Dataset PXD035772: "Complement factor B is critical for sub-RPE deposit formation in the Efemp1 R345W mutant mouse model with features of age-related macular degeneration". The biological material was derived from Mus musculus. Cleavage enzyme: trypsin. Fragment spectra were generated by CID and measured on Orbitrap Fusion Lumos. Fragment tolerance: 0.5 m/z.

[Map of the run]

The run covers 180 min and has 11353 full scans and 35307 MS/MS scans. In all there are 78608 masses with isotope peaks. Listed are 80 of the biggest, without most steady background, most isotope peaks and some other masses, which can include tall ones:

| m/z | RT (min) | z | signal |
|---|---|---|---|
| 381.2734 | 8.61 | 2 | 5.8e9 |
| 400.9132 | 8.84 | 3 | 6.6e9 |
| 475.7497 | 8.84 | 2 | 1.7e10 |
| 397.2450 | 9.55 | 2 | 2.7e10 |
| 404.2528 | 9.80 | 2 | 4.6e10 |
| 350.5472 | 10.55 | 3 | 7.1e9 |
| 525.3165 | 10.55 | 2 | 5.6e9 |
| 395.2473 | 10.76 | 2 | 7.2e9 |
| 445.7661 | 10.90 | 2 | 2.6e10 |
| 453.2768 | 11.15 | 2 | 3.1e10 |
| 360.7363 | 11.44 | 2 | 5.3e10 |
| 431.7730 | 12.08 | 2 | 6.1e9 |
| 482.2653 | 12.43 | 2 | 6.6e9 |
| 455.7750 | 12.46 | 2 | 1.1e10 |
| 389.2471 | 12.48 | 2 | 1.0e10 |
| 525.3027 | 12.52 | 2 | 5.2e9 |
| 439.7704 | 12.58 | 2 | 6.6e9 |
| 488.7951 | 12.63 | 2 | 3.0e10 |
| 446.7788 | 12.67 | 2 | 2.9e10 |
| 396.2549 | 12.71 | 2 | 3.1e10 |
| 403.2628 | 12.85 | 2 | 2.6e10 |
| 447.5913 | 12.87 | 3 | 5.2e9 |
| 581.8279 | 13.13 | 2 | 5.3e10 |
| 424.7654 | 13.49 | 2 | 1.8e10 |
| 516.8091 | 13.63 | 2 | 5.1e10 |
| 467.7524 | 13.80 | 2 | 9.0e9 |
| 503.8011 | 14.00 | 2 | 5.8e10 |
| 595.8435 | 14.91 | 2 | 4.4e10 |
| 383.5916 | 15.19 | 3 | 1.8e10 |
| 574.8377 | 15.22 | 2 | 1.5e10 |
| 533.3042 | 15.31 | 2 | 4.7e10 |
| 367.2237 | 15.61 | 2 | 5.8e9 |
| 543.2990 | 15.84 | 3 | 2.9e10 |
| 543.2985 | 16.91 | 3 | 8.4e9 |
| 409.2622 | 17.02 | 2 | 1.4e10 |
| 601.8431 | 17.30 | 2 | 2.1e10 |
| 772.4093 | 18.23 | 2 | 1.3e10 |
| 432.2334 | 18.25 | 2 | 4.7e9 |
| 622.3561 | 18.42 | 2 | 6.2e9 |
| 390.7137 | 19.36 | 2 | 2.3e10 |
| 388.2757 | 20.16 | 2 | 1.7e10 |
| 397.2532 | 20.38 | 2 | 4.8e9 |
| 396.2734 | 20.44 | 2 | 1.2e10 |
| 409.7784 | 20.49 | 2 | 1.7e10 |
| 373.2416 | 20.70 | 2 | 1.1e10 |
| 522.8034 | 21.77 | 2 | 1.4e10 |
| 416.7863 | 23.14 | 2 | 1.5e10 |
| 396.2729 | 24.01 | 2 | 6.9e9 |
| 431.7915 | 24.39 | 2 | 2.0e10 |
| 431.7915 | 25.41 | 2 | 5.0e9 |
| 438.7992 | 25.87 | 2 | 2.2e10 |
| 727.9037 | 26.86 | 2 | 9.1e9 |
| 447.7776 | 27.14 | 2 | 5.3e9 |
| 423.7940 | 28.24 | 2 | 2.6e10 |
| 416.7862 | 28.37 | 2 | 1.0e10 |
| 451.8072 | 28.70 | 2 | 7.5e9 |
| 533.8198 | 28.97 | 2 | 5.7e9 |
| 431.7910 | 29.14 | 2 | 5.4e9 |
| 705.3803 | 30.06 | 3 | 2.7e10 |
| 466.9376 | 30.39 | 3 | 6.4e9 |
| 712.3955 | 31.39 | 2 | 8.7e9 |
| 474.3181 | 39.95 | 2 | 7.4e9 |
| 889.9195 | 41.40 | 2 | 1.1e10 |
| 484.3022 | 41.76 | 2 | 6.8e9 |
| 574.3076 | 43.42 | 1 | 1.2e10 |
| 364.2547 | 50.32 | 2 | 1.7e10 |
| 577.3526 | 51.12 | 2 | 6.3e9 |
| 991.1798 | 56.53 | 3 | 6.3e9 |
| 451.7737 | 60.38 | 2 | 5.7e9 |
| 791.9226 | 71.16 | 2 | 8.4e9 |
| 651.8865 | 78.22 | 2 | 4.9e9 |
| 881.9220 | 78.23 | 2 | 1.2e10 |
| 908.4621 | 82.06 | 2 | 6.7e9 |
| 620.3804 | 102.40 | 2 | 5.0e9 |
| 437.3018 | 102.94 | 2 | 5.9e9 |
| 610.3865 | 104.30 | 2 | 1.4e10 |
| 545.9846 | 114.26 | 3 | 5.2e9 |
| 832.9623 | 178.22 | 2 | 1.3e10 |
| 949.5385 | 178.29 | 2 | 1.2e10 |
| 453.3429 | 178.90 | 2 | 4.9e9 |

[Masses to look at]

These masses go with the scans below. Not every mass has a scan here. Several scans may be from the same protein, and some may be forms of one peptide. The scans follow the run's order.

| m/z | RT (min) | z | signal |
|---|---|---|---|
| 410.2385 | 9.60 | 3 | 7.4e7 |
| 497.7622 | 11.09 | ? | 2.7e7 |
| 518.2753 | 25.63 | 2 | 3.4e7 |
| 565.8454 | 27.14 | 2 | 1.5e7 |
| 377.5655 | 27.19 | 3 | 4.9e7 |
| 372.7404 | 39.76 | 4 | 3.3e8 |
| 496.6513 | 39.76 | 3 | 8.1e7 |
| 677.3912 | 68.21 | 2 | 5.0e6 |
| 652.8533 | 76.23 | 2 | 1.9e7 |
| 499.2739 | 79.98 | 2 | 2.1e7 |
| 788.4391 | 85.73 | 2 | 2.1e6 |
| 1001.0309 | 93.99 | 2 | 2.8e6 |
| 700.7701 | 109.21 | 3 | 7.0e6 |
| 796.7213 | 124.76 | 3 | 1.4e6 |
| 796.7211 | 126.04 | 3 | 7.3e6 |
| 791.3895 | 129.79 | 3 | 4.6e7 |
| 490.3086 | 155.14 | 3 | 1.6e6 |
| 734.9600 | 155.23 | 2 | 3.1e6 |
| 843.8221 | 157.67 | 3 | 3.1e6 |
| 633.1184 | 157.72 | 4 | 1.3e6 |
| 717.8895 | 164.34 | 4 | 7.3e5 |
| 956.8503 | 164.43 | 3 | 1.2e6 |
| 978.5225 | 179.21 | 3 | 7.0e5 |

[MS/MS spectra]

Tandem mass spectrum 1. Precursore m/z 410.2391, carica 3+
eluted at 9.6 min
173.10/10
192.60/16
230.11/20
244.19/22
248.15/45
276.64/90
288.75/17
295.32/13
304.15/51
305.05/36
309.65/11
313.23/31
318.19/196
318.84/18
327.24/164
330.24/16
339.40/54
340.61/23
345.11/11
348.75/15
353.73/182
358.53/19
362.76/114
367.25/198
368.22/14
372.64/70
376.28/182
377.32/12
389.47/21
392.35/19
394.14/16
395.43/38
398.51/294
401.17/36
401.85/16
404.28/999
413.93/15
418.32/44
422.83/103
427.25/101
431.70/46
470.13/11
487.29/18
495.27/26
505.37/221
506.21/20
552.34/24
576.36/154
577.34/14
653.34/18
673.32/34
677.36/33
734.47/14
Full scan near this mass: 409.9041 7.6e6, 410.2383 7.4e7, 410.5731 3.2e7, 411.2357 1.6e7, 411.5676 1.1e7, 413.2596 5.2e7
Suggested sequence: [TMT6plex]-HQGTAEK[TMT6plex], probability 99%
Protein: Follistatin-related protein 1 (Fstl1, Q62356)
Fragment assignments: 404.28 prec-H2O 3+, 505.37 y2, 367.25 b1, 318.19 b4-H2O 2+, 376.28 y1, 353.73 b5-H2O 2+, 327.24 b4 2+, 576.36 y3, 362.76 b5 2+, 422.83 y6-H2O 2+, 427.25 b6 2+, 276.64 b3 2+, 431.70 y6 2+, 248.15 b2 2+, 418.32 b6-H2O 2+, 677.36 y4, 495.27 b2, 552.34 b3, 506.21 y2 iso1, 368.22 b1 iso1, 577.34 y3 iso1, 377.32 y1 iso1

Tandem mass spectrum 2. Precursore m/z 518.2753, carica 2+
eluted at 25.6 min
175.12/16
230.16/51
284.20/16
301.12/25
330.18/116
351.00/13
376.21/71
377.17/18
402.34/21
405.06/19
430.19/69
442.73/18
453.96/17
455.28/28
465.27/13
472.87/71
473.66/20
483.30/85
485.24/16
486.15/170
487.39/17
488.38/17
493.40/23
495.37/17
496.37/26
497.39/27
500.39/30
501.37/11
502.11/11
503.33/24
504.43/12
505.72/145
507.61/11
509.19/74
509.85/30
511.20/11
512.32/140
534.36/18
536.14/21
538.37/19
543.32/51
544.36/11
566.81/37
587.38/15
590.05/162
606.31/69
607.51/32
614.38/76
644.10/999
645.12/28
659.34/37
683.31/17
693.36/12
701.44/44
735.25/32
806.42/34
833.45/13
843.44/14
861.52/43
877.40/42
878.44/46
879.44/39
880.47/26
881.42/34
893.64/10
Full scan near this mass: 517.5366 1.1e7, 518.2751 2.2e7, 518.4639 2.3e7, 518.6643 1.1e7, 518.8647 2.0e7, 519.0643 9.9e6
Suggested sequence: [TMT6plex]-AELASC[Carbamidomethyl]R, probability 90%
Protein: VPS35 endosomal protein-sorting factor-like (Vps35l, Q8BWQ6)
Fragment assignments: 614.38 b4, 430.19 b2, 606.31 y5, 543.32 b3, 701.44 b5, 861.52 b6, 735.25 y6, 301.12 b1, 402.34 a2, 544.36 b3 iso1

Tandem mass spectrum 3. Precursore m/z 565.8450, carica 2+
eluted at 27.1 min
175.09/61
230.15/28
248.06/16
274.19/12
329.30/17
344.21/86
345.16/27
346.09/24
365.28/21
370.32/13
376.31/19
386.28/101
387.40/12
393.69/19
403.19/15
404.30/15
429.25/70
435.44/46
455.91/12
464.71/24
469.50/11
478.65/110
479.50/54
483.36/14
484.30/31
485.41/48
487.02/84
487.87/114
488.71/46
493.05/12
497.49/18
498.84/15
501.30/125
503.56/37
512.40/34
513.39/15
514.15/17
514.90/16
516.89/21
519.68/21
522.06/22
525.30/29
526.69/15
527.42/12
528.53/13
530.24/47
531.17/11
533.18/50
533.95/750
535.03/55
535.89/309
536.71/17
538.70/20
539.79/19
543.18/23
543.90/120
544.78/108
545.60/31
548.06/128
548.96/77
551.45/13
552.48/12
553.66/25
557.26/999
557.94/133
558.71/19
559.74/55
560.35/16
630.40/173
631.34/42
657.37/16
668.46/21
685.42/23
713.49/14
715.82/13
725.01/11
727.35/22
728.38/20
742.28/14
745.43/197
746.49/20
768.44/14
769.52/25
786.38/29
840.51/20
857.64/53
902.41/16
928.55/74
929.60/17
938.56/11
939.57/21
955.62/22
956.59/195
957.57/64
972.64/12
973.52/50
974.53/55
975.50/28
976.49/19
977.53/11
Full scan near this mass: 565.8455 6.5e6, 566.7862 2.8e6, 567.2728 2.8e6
Suggested sequence: [TMT6plex]-RDAITAVR, probability 98%
Protein: Collagen alpha-3(VI) chain (Col6a3, E9PWQ3)
Fragment assignments: 557.26 prec-H2O 2+, 745.43 y7, 956.59 b7, 630.40 y6, 501.30 b2, 386.28 b1, 928.55 a7, 957.57 b7 iso1, 175.09 y1, 857.64 b6, 631.34 y6 iso1, 484.30 b2-NH3, 786.38 b5, 769.52 b5-NH3, 685.42 b4, 727.35 y7-H2O, 668.46 b4-NH3, 939.57 b7-NH3, 746.49 y7 iso1, 387.40 b1 iso1

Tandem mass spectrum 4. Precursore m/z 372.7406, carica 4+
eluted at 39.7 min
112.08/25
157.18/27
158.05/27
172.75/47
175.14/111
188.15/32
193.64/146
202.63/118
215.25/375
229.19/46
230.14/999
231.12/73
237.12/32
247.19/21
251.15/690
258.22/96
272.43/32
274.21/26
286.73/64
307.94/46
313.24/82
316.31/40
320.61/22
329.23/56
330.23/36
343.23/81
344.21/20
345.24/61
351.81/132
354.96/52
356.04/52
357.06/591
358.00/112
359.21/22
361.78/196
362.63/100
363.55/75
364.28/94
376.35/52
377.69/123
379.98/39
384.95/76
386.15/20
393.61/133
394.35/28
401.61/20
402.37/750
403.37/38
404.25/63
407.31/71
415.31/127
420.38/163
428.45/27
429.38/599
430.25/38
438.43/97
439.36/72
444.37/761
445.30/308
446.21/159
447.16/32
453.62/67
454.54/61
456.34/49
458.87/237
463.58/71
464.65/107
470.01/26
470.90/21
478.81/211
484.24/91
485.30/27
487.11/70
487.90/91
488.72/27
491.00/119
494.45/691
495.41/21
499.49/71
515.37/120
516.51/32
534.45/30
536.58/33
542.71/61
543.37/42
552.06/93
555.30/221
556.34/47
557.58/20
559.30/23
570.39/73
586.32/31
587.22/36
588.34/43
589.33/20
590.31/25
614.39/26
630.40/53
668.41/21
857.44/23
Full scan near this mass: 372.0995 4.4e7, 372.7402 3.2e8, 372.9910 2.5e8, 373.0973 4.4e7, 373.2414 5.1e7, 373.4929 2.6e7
Suggested sequence: [TMT6plex]-RDAITAVRK[TMT6plex], probability 99%
Protein: Collagen alpha-3(VI) chain (Col6a3, E9PWQ3)
Fragment assignments: 402.37 y5 2+, 494.45 y7 2+, 251.15 b2 2+, 429.38 b6 2+, 458.87 y6 2+, 555.30 b3-NH3, 478.81 b7 2+, 420.38 b6-H2O 2+, 193.64 b1 2+, 351.81 y4 2+, 515.37 y2-NH3, 552.06 y8 2+, 484.24 b2-NH3, 343.23 b4 2+, 376.35 y1, 556.34 b3-NH3 iso1, 516.51 y2-NH3 iso1, 485.30 b2-NH3 iso1, 857.44 b6

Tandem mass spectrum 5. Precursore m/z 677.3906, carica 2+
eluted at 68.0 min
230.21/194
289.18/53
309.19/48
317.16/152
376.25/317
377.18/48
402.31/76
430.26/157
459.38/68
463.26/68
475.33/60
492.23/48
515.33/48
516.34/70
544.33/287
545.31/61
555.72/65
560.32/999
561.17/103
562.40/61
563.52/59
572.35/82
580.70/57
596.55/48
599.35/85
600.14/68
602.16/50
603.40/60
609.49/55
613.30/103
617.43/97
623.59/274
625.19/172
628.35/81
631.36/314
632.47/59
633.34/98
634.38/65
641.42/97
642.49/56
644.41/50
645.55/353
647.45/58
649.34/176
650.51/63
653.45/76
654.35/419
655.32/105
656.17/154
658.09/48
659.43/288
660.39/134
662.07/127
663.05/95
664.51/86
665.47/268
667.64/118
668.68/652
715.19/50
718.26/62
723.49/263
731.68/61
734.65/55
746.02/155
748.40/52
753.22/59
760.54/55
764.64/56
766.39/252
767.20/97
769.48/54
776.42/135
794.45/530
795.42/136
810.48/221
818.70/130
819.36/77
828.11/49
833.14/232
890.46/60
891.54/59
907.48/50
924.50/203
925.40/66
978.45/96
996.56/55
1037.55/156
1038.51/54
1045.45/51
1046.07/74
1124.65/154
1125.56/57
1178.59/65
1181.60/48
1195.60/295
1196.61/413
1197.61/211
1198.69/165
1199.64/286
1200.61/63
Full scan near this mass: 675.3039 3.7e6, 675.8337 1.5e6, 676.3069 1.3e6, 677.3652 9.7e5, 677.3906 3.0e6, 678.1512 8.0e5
Suggested sequence: [TMT6plex]-SLNSYPSK[TMT6plex], probability 99%
Protein: Collagen alpha-3(VI) chain (Col6a3, E9PWQ3)
Fragment assignments: 560.32 y3, 668.68 prec-H2O 2+, 794.45 b5, 376.25 y1, 631.36 b4, 544.33 b3, 723.49 y4, 766.39 a5, 810.48 y5, 924.50 y6, 430.26 b2, 1037.55 y7, 317.16 b1, 795.42 b5 iso1, 776.42 b5-H2O, 613.30 b4-H2O, 561.17 y3 iso1, 978.45 b7, 402.31 a2, 516.34 a3, 463.26 y2, 925.40 y6 iso1, 545.31 b3 iso1, 603.40 a4, 632.47 b4 iso1, 1038.51 y7 iso1, 289.18 a1, 907.48 y6-NH3, 377.18 y1 iso1

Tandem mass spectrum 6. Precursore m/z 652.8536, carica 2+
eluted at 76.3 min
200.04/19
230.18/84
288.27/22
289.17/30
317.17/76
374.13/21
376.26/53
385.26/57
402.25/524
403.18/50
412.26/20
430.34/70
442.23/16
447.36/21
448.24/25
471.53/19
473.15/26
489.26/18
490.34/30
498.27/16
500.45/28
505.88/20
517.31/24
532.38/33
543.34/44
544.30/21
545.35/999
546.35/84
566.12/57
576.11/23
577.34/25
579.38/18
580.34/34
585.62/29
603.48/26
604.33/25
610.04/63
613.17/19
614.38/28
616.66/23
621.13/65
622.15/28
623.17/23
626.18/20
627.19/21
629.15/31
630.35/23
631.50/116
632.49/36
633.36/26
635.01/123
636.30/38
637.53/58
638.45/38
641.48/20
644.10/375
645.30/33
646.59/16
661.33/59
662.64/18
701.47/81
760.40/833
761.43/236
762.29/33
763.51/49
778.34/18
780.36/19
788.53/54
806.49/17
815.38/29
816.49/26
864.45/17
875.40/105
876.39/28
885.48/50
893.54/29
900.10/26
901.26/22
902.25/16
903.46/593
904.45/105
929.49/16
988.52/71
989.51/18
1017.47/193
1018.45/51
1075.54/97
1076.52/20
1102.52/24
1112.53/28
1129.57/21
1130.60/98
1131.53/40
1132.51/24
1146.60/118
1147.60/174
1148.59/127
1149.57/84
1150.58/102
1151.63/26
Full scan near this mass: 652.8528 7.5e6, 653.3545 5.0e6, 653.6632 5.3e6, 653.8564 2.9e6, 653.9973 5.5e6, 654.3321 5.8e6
Suggested sequence: [TMT6plex]-SLDVGSDNIR, probability 99%
Protein: Collagen alpha-3(VI) chain (Col6a3, E9PWQ3)
Fragment assignments: 545.35 b3, 760.40 y7, 903.46 b7, 402.25 y3 or a2, 644.10 prec-H2O 2+, 761.43 y7 iso1, 1017.47 b8, 904.45 b7 iso1, 875.40 y8, 1130.60 b9, 546.35 b3 iso1, 701.47 b5, 317.17 b1, 988.52 y9, 430.34 b2, 661.33 y6, 385.26 y3-NH3, 788.53 b6, 1018.45 b8 iso1, 885.48 b7-H2O, 1131.53 b9 iso1, 289.17 a1, 1112.53 b9-H2O, 876.39 y8 iso1, 288.27 y2, 412.26 b2-H2O

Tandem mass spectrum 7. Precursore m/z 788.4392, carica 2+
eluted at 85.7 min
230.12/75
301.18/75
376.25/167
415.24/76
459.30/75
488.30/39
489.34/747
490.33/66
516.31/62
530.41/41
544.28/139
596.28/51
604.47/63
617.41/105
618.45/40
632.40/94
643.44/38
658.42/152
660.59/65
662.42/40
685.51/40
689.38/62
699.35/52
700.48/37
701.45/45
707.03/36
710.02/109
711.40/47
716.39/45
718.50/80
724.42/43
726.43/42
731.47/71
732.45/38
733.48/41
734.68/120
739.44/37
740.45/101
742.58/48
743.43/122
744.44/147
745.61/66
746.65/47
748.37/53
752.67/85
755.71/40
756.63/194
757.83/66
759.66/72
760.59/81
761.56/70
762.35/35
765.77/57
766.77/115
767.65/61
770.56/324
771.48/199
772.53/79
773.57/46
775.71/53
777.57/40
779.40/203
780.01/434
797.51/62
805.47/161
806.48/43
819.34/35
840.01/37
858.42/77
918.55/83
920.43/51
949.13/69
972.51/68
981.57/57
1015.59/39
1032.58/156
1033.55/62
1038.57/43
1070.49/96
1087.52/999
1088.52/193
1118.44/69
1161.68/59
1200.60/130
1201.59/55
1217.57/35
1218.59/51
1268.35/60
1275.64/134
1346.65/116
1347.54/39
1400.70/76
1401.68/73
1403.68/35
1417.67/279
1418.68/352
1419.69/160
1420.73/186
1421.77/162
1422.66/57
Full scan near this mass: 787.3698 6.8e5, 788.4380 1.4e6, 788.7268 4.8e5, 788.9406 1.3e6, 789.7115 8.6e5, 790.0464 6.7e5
Suggested sequence: [TMT6plex]-ANENLSNDLK[TMT6plex], probability 99%
Protein: Quinone oxidoreductase (Cryz, P47199)
Fragment assignments: 1087.52 b8, 489.34 y2, 779.40 prec-H2O 2+, 1088.52 b8 iso1, 376.25 y1, 805.47 y5, 1032.58 y7, 658.42 b4, 544.28 b3, 1275.64 y9, 1200.60 b9, 743.43 a5, 1070.49 b8-NH3, 918.55 y6, 718.50 y4, 858.42 b6, 415.24 b2, 301.18 b1, 972.51 b7, 490.33 y2 iso1, 604.47 y3, 1033.55 y7 iso1, 516.31 a3, 1161.68 y8, 1201.59 b9 iso1, 701.45 y4-NH3, 806.48 y5 iso1, 1015.59 y7-NH3

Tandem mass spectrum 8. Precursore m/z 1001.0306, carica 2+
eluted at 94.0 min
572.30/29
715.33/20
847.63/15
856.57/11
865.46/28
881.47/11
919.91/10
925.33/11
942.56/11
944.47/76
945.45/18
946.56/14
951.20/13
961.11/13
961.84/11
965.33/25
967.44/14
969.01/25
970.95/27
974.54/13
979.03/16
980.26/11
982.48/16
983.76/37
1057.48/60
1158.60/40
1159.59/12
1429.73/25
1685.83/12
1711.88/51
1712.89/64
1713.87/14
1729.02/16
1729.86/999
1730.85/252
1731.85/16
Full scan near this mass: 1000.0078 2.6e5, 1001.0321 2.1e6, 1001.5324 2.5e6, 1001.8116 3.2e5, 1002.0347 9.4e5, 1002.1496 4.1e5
Suggested sequence: [TMT6plex]-NIDRTDLQTITNDPR, probability 90%
Protein: Collagen alpha-3(VI) chain (Col6a3, E9PWQ3)
Fragment assignments: 1729.86 b13, 1730.85 b13 iso1, 1712.89 b13-NH3, 1711.88 b13-H2O, 572.30 b3, 865.46 b13 2+, 1429.73 y12, 715.33 y6, 1713.87 b13-NH3 iso1

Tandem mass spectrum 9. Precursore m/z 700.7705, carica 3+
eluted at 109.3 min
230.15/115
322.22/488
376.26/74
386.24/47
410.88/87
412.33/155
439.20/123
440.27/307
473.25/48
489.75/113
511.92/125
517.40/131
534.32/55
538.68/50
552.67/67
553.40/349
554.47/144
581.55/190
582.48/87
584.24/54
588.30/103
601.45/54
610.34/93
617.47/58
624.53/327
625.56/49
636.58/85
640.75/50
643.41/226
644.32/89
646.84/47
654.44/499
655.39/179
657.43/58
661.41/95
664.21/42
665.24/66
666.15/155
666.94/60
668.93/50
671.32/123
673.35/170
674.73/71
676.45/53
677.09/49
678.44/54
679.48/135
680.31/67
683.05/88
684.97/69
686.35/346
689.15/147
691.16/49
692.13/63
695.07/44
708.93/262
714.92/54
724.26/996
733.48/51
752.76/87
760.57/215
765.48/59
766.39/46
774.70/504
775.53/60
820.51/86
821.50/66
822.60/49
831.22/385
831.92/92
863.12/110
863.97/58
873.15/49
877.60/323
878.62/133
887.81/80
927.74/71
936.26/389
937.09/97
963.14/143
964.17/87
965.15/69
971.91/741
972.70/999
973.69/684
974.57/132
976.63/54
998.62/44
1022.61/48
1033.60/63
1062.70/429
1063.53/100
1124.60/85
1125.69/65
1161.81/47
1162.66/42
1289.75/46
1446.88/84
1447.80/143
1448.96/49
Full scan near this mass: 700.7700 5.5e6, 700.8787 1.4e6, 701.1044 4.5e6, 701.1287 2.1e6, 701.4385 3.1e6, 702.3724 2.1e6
Suggested sequence: [TMT6plex]-PILTPSTGAGVGSK[TMT6plex]K[TMT6plex], probability 99%
Protein: Collagen alpha-3(VI) chain (Col6a3, E9PWQ3)
Fragment assignments: 724.26 y11 2+, 774.70 y12 2+, 654.44 b4, 831.22 y13 2+, 553.40 b3, 877.60 y4, 440.27 b2, 581.55 y8 2+, 655.39 b4 iso1, 412.33 a2, 554.47 b3 iso1, 878.62 y4 iso1, 517.40 y6 2+, 439.20 y4 2+, 489.75 b8-H2O 2+, 863.12 b14 2+, 820.51 y3, 636.58 b4-H2O, 1124.60 b10, 1446.88 y11, 887.81 y14 2+, 376.26 y1, 1125.69 b10 iso1, 1033.60 y6, 534.32 b9 2+, 976.63 y5, 1161.81 y8, 1162.66 y8 iso1

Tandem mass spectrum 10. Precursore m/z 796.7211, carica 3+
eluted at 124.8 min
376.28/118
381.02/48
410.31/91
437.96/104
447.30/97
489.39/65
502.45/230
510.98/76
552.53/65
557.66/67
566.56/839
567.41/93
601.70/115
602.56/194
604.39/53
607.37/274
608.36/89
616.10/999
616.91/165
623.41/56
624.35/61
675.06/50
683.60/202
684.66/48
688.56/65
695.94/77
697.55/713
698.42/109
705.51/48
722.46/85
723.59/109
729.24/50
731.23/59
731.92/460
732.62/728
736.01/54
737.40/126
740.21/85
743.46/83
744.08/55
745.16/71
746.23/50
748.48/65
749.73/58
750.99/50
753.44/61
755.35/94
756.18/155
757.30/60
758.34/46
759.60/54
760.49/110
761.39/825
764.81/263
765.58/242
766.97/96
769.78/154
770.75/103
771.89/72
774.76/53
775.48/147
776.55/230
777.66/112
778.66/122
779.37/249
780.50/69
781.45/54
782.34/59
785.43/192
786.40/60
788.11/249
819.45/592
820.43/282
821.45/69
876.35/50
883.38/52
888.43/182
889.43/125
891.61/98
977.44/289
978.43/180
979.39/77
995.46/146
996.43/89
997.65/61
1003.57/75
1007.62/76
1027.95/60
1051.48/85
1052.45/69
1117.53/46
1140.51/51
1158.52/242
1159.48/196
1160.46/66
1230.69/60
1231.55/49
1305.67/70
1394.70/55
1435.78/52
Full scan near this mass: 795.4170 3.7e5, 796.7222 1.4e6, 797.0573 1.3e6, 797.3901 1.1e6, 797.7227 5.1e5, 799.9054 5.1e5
Suggested sequence: [TMT6plex]-FVFHNEQVYC[Carbamidomethyl]P[Oxidation]DC[Carbamidomethyl]AK[TMT6plex], probability 50% / something unlisted, probability 50%
Protein: Four and a half LIM domains protein 1 (Fhl1, A2AEX8), if the peptide is right
Fragment assignments: 616.10 b8 2+, 566.56 b7 2+, 697.55 b9 2+, 977.44 y6-H2O, 607.37 y3, 1158.52 y7, 502.45 b6 2+, 1159.48 y7 iso1, 978.43 y6-H2O iso1, 995.46 y6, 376.28 y1, 760.49 b4, 437.96 b5 2+, 891.61 b12 2+, 447.30 y2, 996.43 y6 iso1, 608.36 y3 iso1, 722.46 y4, 1003.57 b6, 1230.69 b8, 623.41 b3, 883.38 y12 2+, 1231.55 b8 iso1

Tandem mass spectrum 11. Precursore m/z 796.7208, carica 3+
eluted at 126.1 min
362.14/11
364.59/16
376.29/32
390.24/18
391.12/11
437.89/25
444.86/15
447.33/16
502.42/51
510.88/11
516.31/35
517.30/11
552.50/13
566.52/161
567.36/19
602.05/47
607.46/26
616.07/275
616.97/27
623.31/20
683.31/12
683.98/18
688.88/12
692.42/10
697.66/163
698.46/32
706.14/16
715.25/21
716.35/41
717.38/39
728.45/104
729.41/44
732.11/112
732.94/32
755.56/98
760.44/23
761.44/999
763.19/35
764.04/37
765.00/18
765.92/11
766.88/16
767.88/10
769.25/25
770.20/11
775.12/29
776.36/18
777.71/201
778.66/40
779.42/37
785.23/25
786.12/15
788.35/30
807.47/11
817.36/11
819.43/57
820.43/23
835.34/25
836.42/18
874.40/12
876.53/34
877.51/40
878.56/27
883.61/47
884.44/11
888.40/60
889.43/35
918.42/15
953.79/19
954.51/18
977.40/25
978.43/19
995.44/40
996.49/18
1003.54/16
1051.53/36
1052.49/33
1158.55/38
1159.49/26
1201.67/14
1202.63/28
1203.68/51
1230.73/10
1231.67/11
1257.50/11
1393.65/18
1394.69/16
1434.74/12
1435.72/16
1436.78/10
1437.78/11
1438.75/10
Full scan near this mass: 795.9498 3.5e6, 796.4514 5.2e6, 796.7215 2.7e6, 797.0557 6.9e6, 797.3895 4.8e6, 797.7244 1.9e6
Suggested sequence: [TMT6plex]-FVFHNEQVYC[Carbamidomethyl]P[Oxidation]DC[Carbamidomethyl]AK[TMT6plex], probability 90%
Protein: Four and a half LIM domains protein 1 (Fhl1, A2AEX8)
Fragment assignments: 616.07 b8 2+, 777.71 b10 2+, 697.66 b9 2+, 566.52 b7 2+, 502.42 b6 2+, 883.61 y12 2+, 995.44 y6, 1158.55 y7, 376.29 y1, 1159.49 y7 iso1, 835.34 y5, 977.40 y6-H2O, 437.89 b5 2+, 760.44 b4, 978.43 y6-H2O iso1, 996.49 y6 iso1, 836.42 y5 iso1

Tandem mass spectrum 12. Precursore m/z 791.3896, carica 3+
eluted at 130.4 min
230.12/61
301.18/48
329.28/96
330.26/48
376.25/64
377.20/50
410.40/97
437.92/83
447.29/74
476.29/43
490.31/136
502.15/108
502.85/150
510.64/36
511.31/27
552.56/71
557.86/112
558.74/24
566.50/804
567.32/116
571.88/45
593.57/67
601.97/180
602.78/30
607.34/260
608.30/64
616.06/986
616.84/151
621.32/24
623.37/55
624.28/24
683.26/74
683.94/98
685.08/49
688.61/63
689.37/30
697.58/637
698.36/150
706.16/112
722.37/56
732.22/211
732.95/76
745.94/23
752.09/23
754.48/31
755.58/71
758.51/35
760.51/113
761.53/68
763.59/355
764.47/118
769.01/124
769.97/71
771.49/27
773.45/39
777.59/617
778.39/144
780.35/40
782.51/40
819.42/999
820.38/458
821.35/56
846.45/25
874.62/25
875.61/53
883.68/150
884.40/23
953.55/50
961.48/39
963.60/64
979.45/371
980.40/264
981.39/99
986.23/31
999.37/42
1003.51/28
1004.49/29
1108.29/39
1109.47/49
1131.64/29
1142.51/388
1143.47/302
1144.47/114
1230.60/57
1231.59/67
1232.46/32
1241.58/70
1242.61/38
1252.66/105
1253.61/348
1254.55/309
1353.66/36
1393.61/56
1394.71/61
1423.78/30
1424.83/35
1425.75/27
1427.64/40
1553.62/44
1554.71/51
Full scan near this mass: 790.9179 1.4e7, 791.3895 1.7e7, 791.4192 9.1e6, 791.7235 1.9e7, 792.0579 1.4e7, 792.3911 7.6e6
Against scan 11, this peptide measures about 15.99 Da lighter. Shared peaks include that scan's b4, b5 2+, b6 2+, b7 2+, b8 2+, b9 2+, b10 2+ and y1. Shifted by that mass, divided by the ion's charge: that scan's y5 to 819.42, y6 to 979.45, y7 to 1142.51, y12 2+ to 875.61.
Suggested sequence: [TMT6plex]-FVFHNEQVYC[Carbamidomethyl]PDC[Carbamidomethyl]AK[TMT6plex], probability 99%
Protein: Four and a half LIM domains protein 1 (Fhl1, A2AEX8)
Fragment assignments: 819.42 y5, 616.06 b8 2+, 566.50 b7 2+, 697.58 b9 2+, 777.59 b10 2+, 820.38 y5 iso1, 1142.51 y7, 979.45 y6, 1143.47 y7 iso1, 980.40 y6 iso1, 607.34 y3, 883.68 b12 2+, 490.31 y6 2+, 760.51 b4, 502.15 b6 2+, 410.40 y5 2+, 437.92 b5 2+, 447.29 y2, 1241.58 y8, 761.53 b4 iso1, 608.30 y3 iso1, 376.25 y1, 963.60 b13 2+, 1394.71 b9 iso1, 1230.60 b8, 1393.61 b9, 722.37 y4, 623.37 b3, 875.61 y12 2+, 1554.71 b10 iso1, 571.88 y7 2+, 1553.62 b10, 476.29 b2, 961.48 y6-H2O, 1242.61 y8 iso1, 1131.64 b7, 1003.51 b6, 621.32 y8 2+, 624.28 b3 iso1

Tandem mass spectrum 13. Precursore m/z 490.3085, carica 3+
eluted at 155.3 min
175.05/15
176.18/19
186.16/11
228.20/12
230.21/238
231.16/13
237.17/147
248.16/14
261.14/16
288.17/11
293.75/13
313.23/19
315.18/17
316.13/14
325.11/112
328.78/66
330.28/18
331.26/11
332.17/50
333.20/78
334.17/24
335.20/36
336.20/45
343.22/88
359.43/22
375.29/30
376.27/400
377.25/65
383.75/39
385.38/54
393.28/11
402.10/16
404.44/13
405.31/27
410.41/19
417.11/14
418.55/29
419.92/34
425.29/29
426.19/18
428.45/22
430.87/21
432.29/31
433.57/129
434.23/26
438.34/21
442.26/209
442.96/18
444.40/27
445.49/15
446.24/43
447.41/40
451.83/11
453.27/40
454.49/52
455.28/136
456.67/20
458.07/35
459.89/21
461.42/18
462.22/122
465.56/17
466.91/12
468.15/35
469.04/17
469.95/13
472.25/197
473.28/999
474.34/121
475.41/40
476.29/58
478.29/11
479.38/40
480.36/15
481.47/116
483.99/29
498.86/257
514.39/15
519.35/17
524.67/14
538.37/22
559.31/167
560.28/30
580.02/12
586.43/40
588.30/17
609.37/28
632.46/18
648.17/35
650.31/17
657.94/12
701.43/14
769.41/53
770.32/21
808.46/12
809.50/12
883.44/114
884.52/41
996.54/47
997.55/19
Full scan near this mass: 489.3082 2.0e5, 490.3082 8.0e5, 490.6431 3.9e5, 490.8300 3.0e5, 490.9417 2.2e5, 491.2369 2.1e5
Suggested sequence: [TMT6plex]-LQDLLPSPK[TMT6plex], probability 98%
Protein: lysophospholipase (Pnpla6, A0A140LI54)
Fragment assignments: 473.28 y2, 376.27 y1, 498.86 b7 2+, 442.26 y6 2+, 237.17 y2 2+, 455.28 b6 2+ or y2-H2O, 474.34 y2 iso1, 883.44 y6, 343.22 b1, 377.25 y1 iso1, 996.54 b7, 446.24 b6-H2O 2+, 884.52 y6 iso1, 453.27 b2-H2O, 586.43 b3, 997.55 b7 iso1

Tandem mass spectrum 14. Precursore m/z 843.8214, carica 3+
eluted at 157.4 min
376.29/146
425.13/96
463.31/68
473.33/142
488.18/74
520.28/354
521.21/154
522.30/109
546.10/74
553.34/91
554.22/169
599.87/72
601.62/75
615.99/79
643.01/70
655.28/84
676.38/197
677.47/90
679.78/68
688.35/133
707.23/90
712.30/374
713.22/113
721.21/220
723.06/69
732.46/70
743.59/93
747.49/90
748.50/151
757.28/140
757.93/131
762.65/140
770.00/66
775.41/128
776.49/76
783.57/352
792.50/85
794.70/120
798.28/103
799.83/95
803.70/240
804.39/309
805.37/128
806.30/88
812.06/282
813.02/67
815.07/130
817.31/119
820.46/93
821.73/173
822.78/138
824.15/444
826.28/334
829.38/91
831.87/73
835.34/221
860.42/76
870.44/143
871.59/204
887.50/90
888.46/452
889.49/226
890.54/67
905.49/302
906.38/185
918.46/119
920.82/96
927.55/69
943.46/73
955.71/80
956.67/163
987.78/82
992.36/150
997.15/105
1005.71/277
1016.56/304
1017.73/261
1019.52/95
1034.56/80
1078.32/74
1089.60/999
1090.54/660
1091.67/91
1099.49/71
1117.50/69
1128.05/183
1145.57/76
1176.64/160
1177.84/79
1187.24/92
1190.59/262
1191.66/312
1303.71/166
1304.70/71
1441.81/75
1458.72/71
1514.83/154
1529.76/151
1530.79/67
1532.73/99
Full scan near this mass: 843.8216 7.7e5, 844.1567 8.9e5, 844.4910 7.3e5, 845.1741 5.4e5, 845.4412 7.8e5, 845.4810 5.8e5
Suggested sequence: EELSSLK[TMT6plex]PILTPSTGAGVGSK[TMT6plex], probability 99%
Protein: Collagen alpha-3(VI) chain (Col6a3, E9PWQ3)
Fragment assignments: 1089.60 y10, 1090.54 y10 iso1, 888.46 y8-NH3, 520.28 y3, 1191.66 y20-H2O 2+, 804.39 y7, 1016.56 b7, 905.49 y8, 1005.71 b18 2+, 1190.59 y11, 889.49 y8-NH3 iso1, 721.21 b11 2+, 676.38 y5, 906.38 y8 iso1, 1303.71 y12, 521.21 y3 iso1, 748.50 y14-H2O 2+, 376.29 y1, 757.28 y14 2+, 805.37 y7 iso1, 918.46 b16-H2O 2+, 677.47 y5 iso1, 747.49 y6, 887.50 y8-H2O, 1034.56 b19 2+, 546.10 b5, 1304.70 y12 iso1, 463.31 y2

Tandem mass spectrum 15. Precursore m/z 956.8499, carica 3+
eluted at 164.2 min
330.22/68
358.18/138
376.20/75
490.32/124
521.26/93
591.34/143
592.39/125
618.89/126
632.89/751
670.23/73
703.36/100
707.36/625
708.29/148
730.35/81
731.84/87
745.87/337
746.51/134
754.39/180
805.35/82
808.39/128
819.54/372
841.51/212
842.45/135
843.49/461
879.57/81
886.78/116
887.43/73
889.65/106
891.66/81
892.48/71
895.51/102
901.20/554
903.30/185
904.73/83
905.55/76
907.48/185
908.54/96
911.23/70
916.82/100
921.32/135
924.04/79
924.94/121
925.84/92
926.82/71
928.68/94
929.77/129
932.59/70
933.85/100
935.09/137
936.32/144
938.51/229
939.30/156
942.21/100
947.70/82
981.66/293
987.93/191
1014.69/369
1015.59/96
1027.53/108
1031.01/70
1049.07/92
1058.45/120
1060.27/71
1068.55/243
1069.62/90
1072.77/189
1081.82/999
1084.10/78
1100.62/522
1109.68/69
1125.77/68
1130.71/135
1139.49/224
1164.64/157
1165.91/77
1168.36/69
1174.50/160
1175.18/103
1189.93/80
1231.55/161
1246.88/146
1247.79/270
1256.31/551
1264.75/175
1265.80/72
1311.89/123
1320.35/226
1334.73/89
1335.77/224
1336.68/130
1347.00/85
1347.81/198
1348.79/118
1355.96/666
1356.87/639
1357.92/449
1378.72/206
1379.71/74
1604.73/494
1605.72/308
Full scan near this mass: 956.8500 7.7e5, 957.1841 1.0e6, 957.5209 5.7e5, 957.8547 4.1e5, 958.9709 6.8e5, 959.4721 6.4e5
Suggested sequence: [TMT6plex]-QYADTVK[TMT6plex]PEFYLNSYTNK[TMT6plex], probability 99%
Protein: Collagen alpha-3(VI) chain (Col6a3, E9PWQ3)
Fragment assignments: 1081.82 y14 2+, 632.89 b7 2+, 707.36 b4, 901.20 b11 2+, 1256.31 y17 2+, 1604.73 y11, 819.54 b10 2+, 1014.69 b13 2+, 745.87 b9 2+, 1605.72 y11 iso1, 981.66 y12 2+, 1068.55 y7, 938.51 y6-NH3, 1139.49 b15 2+ or y15 2+, 841.51 y5, 1378.72 y9, 1072.77 y14-H2O 2+, 907.48 b6, 754.39 y4, 1264.75 b7, 1231.55 y8, 1174.50 y16 2+, 708.29 b4 iso1, 591.34 y3, 358.18 b1, 842.45 y5 iso1, 808.39 b5, 490.32 y2, 908.54 b6 iso1, 521.26 b2, 1049.07 b14-H2O 2+, 1069.62 y7 iso1, 376.20 y1, 1379.71 y9 iso1, 1265.80 b7 iso1, 1031.01 y13 2+, 330.22 a1

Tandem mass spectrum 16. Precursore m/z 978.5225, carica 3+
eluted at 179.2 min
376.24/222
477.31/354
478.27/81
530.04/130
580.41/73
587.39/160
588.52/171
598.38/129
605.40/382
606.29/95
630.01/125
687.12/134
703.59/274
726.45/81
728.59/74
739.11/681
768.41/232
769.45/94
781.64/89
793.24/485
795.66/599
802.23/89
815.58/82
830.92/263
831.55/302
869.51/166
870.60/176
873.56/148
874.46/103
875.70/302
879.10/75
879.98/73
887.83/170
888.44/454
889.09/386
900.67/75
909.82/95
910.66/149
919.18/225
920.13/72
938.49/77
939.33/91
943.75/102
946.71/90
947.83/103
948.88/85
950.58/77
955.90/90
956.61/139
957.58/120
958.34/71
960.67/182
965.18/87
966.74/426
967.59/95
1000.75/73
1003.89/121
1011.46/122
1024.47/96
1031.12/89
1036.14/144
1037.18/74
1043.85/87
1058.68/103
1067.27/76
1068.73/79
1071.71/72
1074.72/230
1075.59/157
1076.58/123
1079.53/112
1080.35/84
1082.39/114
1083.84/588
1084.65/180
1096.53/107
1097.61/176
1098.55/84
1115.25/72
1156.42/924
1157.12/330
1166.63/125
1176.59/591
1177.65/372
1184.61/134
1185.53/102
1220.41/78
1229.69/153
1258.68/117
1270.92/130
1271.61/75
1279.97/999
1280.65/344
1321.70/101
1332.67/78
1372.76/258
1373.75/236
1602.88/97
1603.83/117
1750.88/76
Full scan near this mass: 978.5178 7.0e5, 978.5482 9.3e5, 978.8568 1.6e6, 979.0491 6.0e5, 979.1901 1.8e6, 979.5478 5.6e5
Suggested sequence: [TMT6plex]-VGLVQFSDTPVTEFSLDTYQTK[TMT6plex], probability 99%
Protein: Collagen alpha-3(VI) chain (Col6a3, E9PWQ3)
Fragment assignments: 1279.97 b21 2+, 1176.59 b9, 1083.84 b18 2+, 793.24 b13-H2O 2+, 966.74 b16-H2O 2+, 605.40 y3, 1177.65 b9 iso1, 477.31 y2, 875.70 b14 2+, 830.92 y12 2+, 1372.76 b11, 1373.75 b11 iso1, 768.41 y4, 1074.72 b18-H2O 2+, 919.18 b15 2+, 376.24 y1, 960.67 b7, 870.60 y13-H2O 2+, 1097.61 y7, 869.51 y5, 587.39 y3-H2O, 873.56 b6, 1184.61 y8, 687.12 b11 2+, 598.38 b4, 1166.63 y8-H2O, 1603.83 b13 iso1, 1079.53 y7-H2O, 874.46 b6 iso1, 1185.53 y8 iso1, 1602.88 b13, 606.29 y3 iso1, 769.45 y4 iso1, 1031.12 y16 2+, 802.23 b13 2+, 781.64 y11 2+, 1080.35 y7-H2O iso1, 1098.55 y7 iso1, 726.45 b5, 478.27 y2 iso1, 728.59 b12-H2O 2+, 580.41 b4-H2O

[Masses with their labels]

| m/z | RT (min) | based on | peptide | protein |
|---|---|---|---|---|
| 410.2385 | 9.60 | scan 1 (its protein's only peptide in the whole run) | [TMT6plex]-HQGTAEK[TMT6plex] | Fstl1 (rests on one peptide) |
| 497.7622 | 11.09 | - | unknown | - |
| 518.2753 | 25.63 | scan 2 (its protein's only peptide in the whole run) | [TMT6plex]-AELASC[Carbamidomethyl]R | Vps35l (rests on one peptide) |
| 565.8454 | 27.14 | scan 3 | [TMT6plex]-RDAITAVR | Col6a3 |
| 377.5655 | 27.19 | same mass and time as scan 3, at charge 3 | [TMT6plex]-RDAITAVR | Col6a3 |
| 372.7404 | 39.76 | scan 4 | [TMT6plex]-RDAITAVRK[TMT6plex] | Col6a3 |
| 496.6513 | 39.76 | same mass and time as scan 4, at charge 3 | [TMT6plex]-RDAITAVRK[TMT6plex] | Col6a3 |
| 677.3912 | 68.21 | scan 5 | [TMT6plex]-SLNSYPSK[TMT6plex] | Col6a3 |
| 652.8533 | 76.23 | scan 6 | [TMT6plex]-SLDVGSDNIR | Col6a3 |
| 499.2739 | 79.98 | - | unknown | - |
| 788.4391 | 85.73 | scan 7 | [TMT6plex]-ANENLSNDLK[TMT6plex] | Cryz |
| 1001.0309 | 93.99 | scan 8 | [TMT6plex]-NIDRTDLQTITNDPR | Col6a3 |
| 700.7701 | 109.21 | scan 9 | [TMT6plex]-PILTPSTGAGVGSK[TMT6plex]K[TMT6plex] | Col6a3 |
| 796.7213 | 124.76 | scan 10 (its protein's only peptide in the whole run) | [TMT6plex]-FVFHNEQVYC[Carbamidomethyl]P[Oxidation]DC[Carbamidomethyl]AK[TMT6plex] (only a guess) | Fhl1, if the peptide is right (rests on one peptide) |
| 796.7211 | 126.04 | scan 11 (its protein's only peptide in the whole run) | [TMT6plex]-FVFHNEQVYC[Carbamidomethyl]P[Oxidation]DC[Carbamidomethyl]AK[TMT6plex] | Fhl1 (rests on one peptide) |
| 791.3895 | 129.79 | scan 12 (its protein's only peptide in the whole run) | [TMT6plex]-FVFHNEQVYC[Carbamidomethyl]PDC[Carbamidomethyl]AK[TMT6plex] | Fhl1 (rests on one peptide) |
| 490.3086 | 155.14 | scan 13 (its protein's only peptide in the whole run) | [TMT6plex]-LQDLLPSPK[TMT6plex] | Pnpla6 (rests on one peptide) |
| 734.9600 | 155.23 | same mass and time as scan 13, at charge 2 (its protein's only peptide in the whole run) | [TMT6plex]-LQDLLPSPK[TMT6plex] | Pnpla6 (rests on one peptide) |
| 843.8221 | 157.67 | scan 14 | EELSSLK[TMT6plex]PILTPSTGAGVGSK[TMT6plex] | Col6a3 |
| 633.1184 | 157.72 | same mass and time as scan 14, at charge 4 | EELSSLK[TMT6plex]PILTPSTGAGVGSK[TMT6plex] | Col6a3 |
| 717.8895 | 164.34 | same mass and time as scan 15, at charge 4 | [TMT6plex]-QYADTVK[TMT6plex]PEFYLNSYTNK[TMT6plex] | Col6a3 |
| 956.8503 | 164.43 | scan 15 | [TMT6plex]-QYADTVK[TMT6plex]PEFYLNSYTNK[TMT6plex] | Col6a3 |
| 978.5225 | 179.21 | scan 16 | [TMT6plex]-VGLVQFSDTPVTEFSLDTYQTK[TMT6plex] | Col6a3 |

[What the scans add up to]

- Scans 3, 4, 5, 6, 8, 9, 14, 15 and 16: 9 peptides of Collagen alpha-3(VI) chain (Col6a3, E9PWQ3). These scans cover residues 294-301, 487-513, 667-698, 1208-1229 and 1574-1588 of its 3284 residues.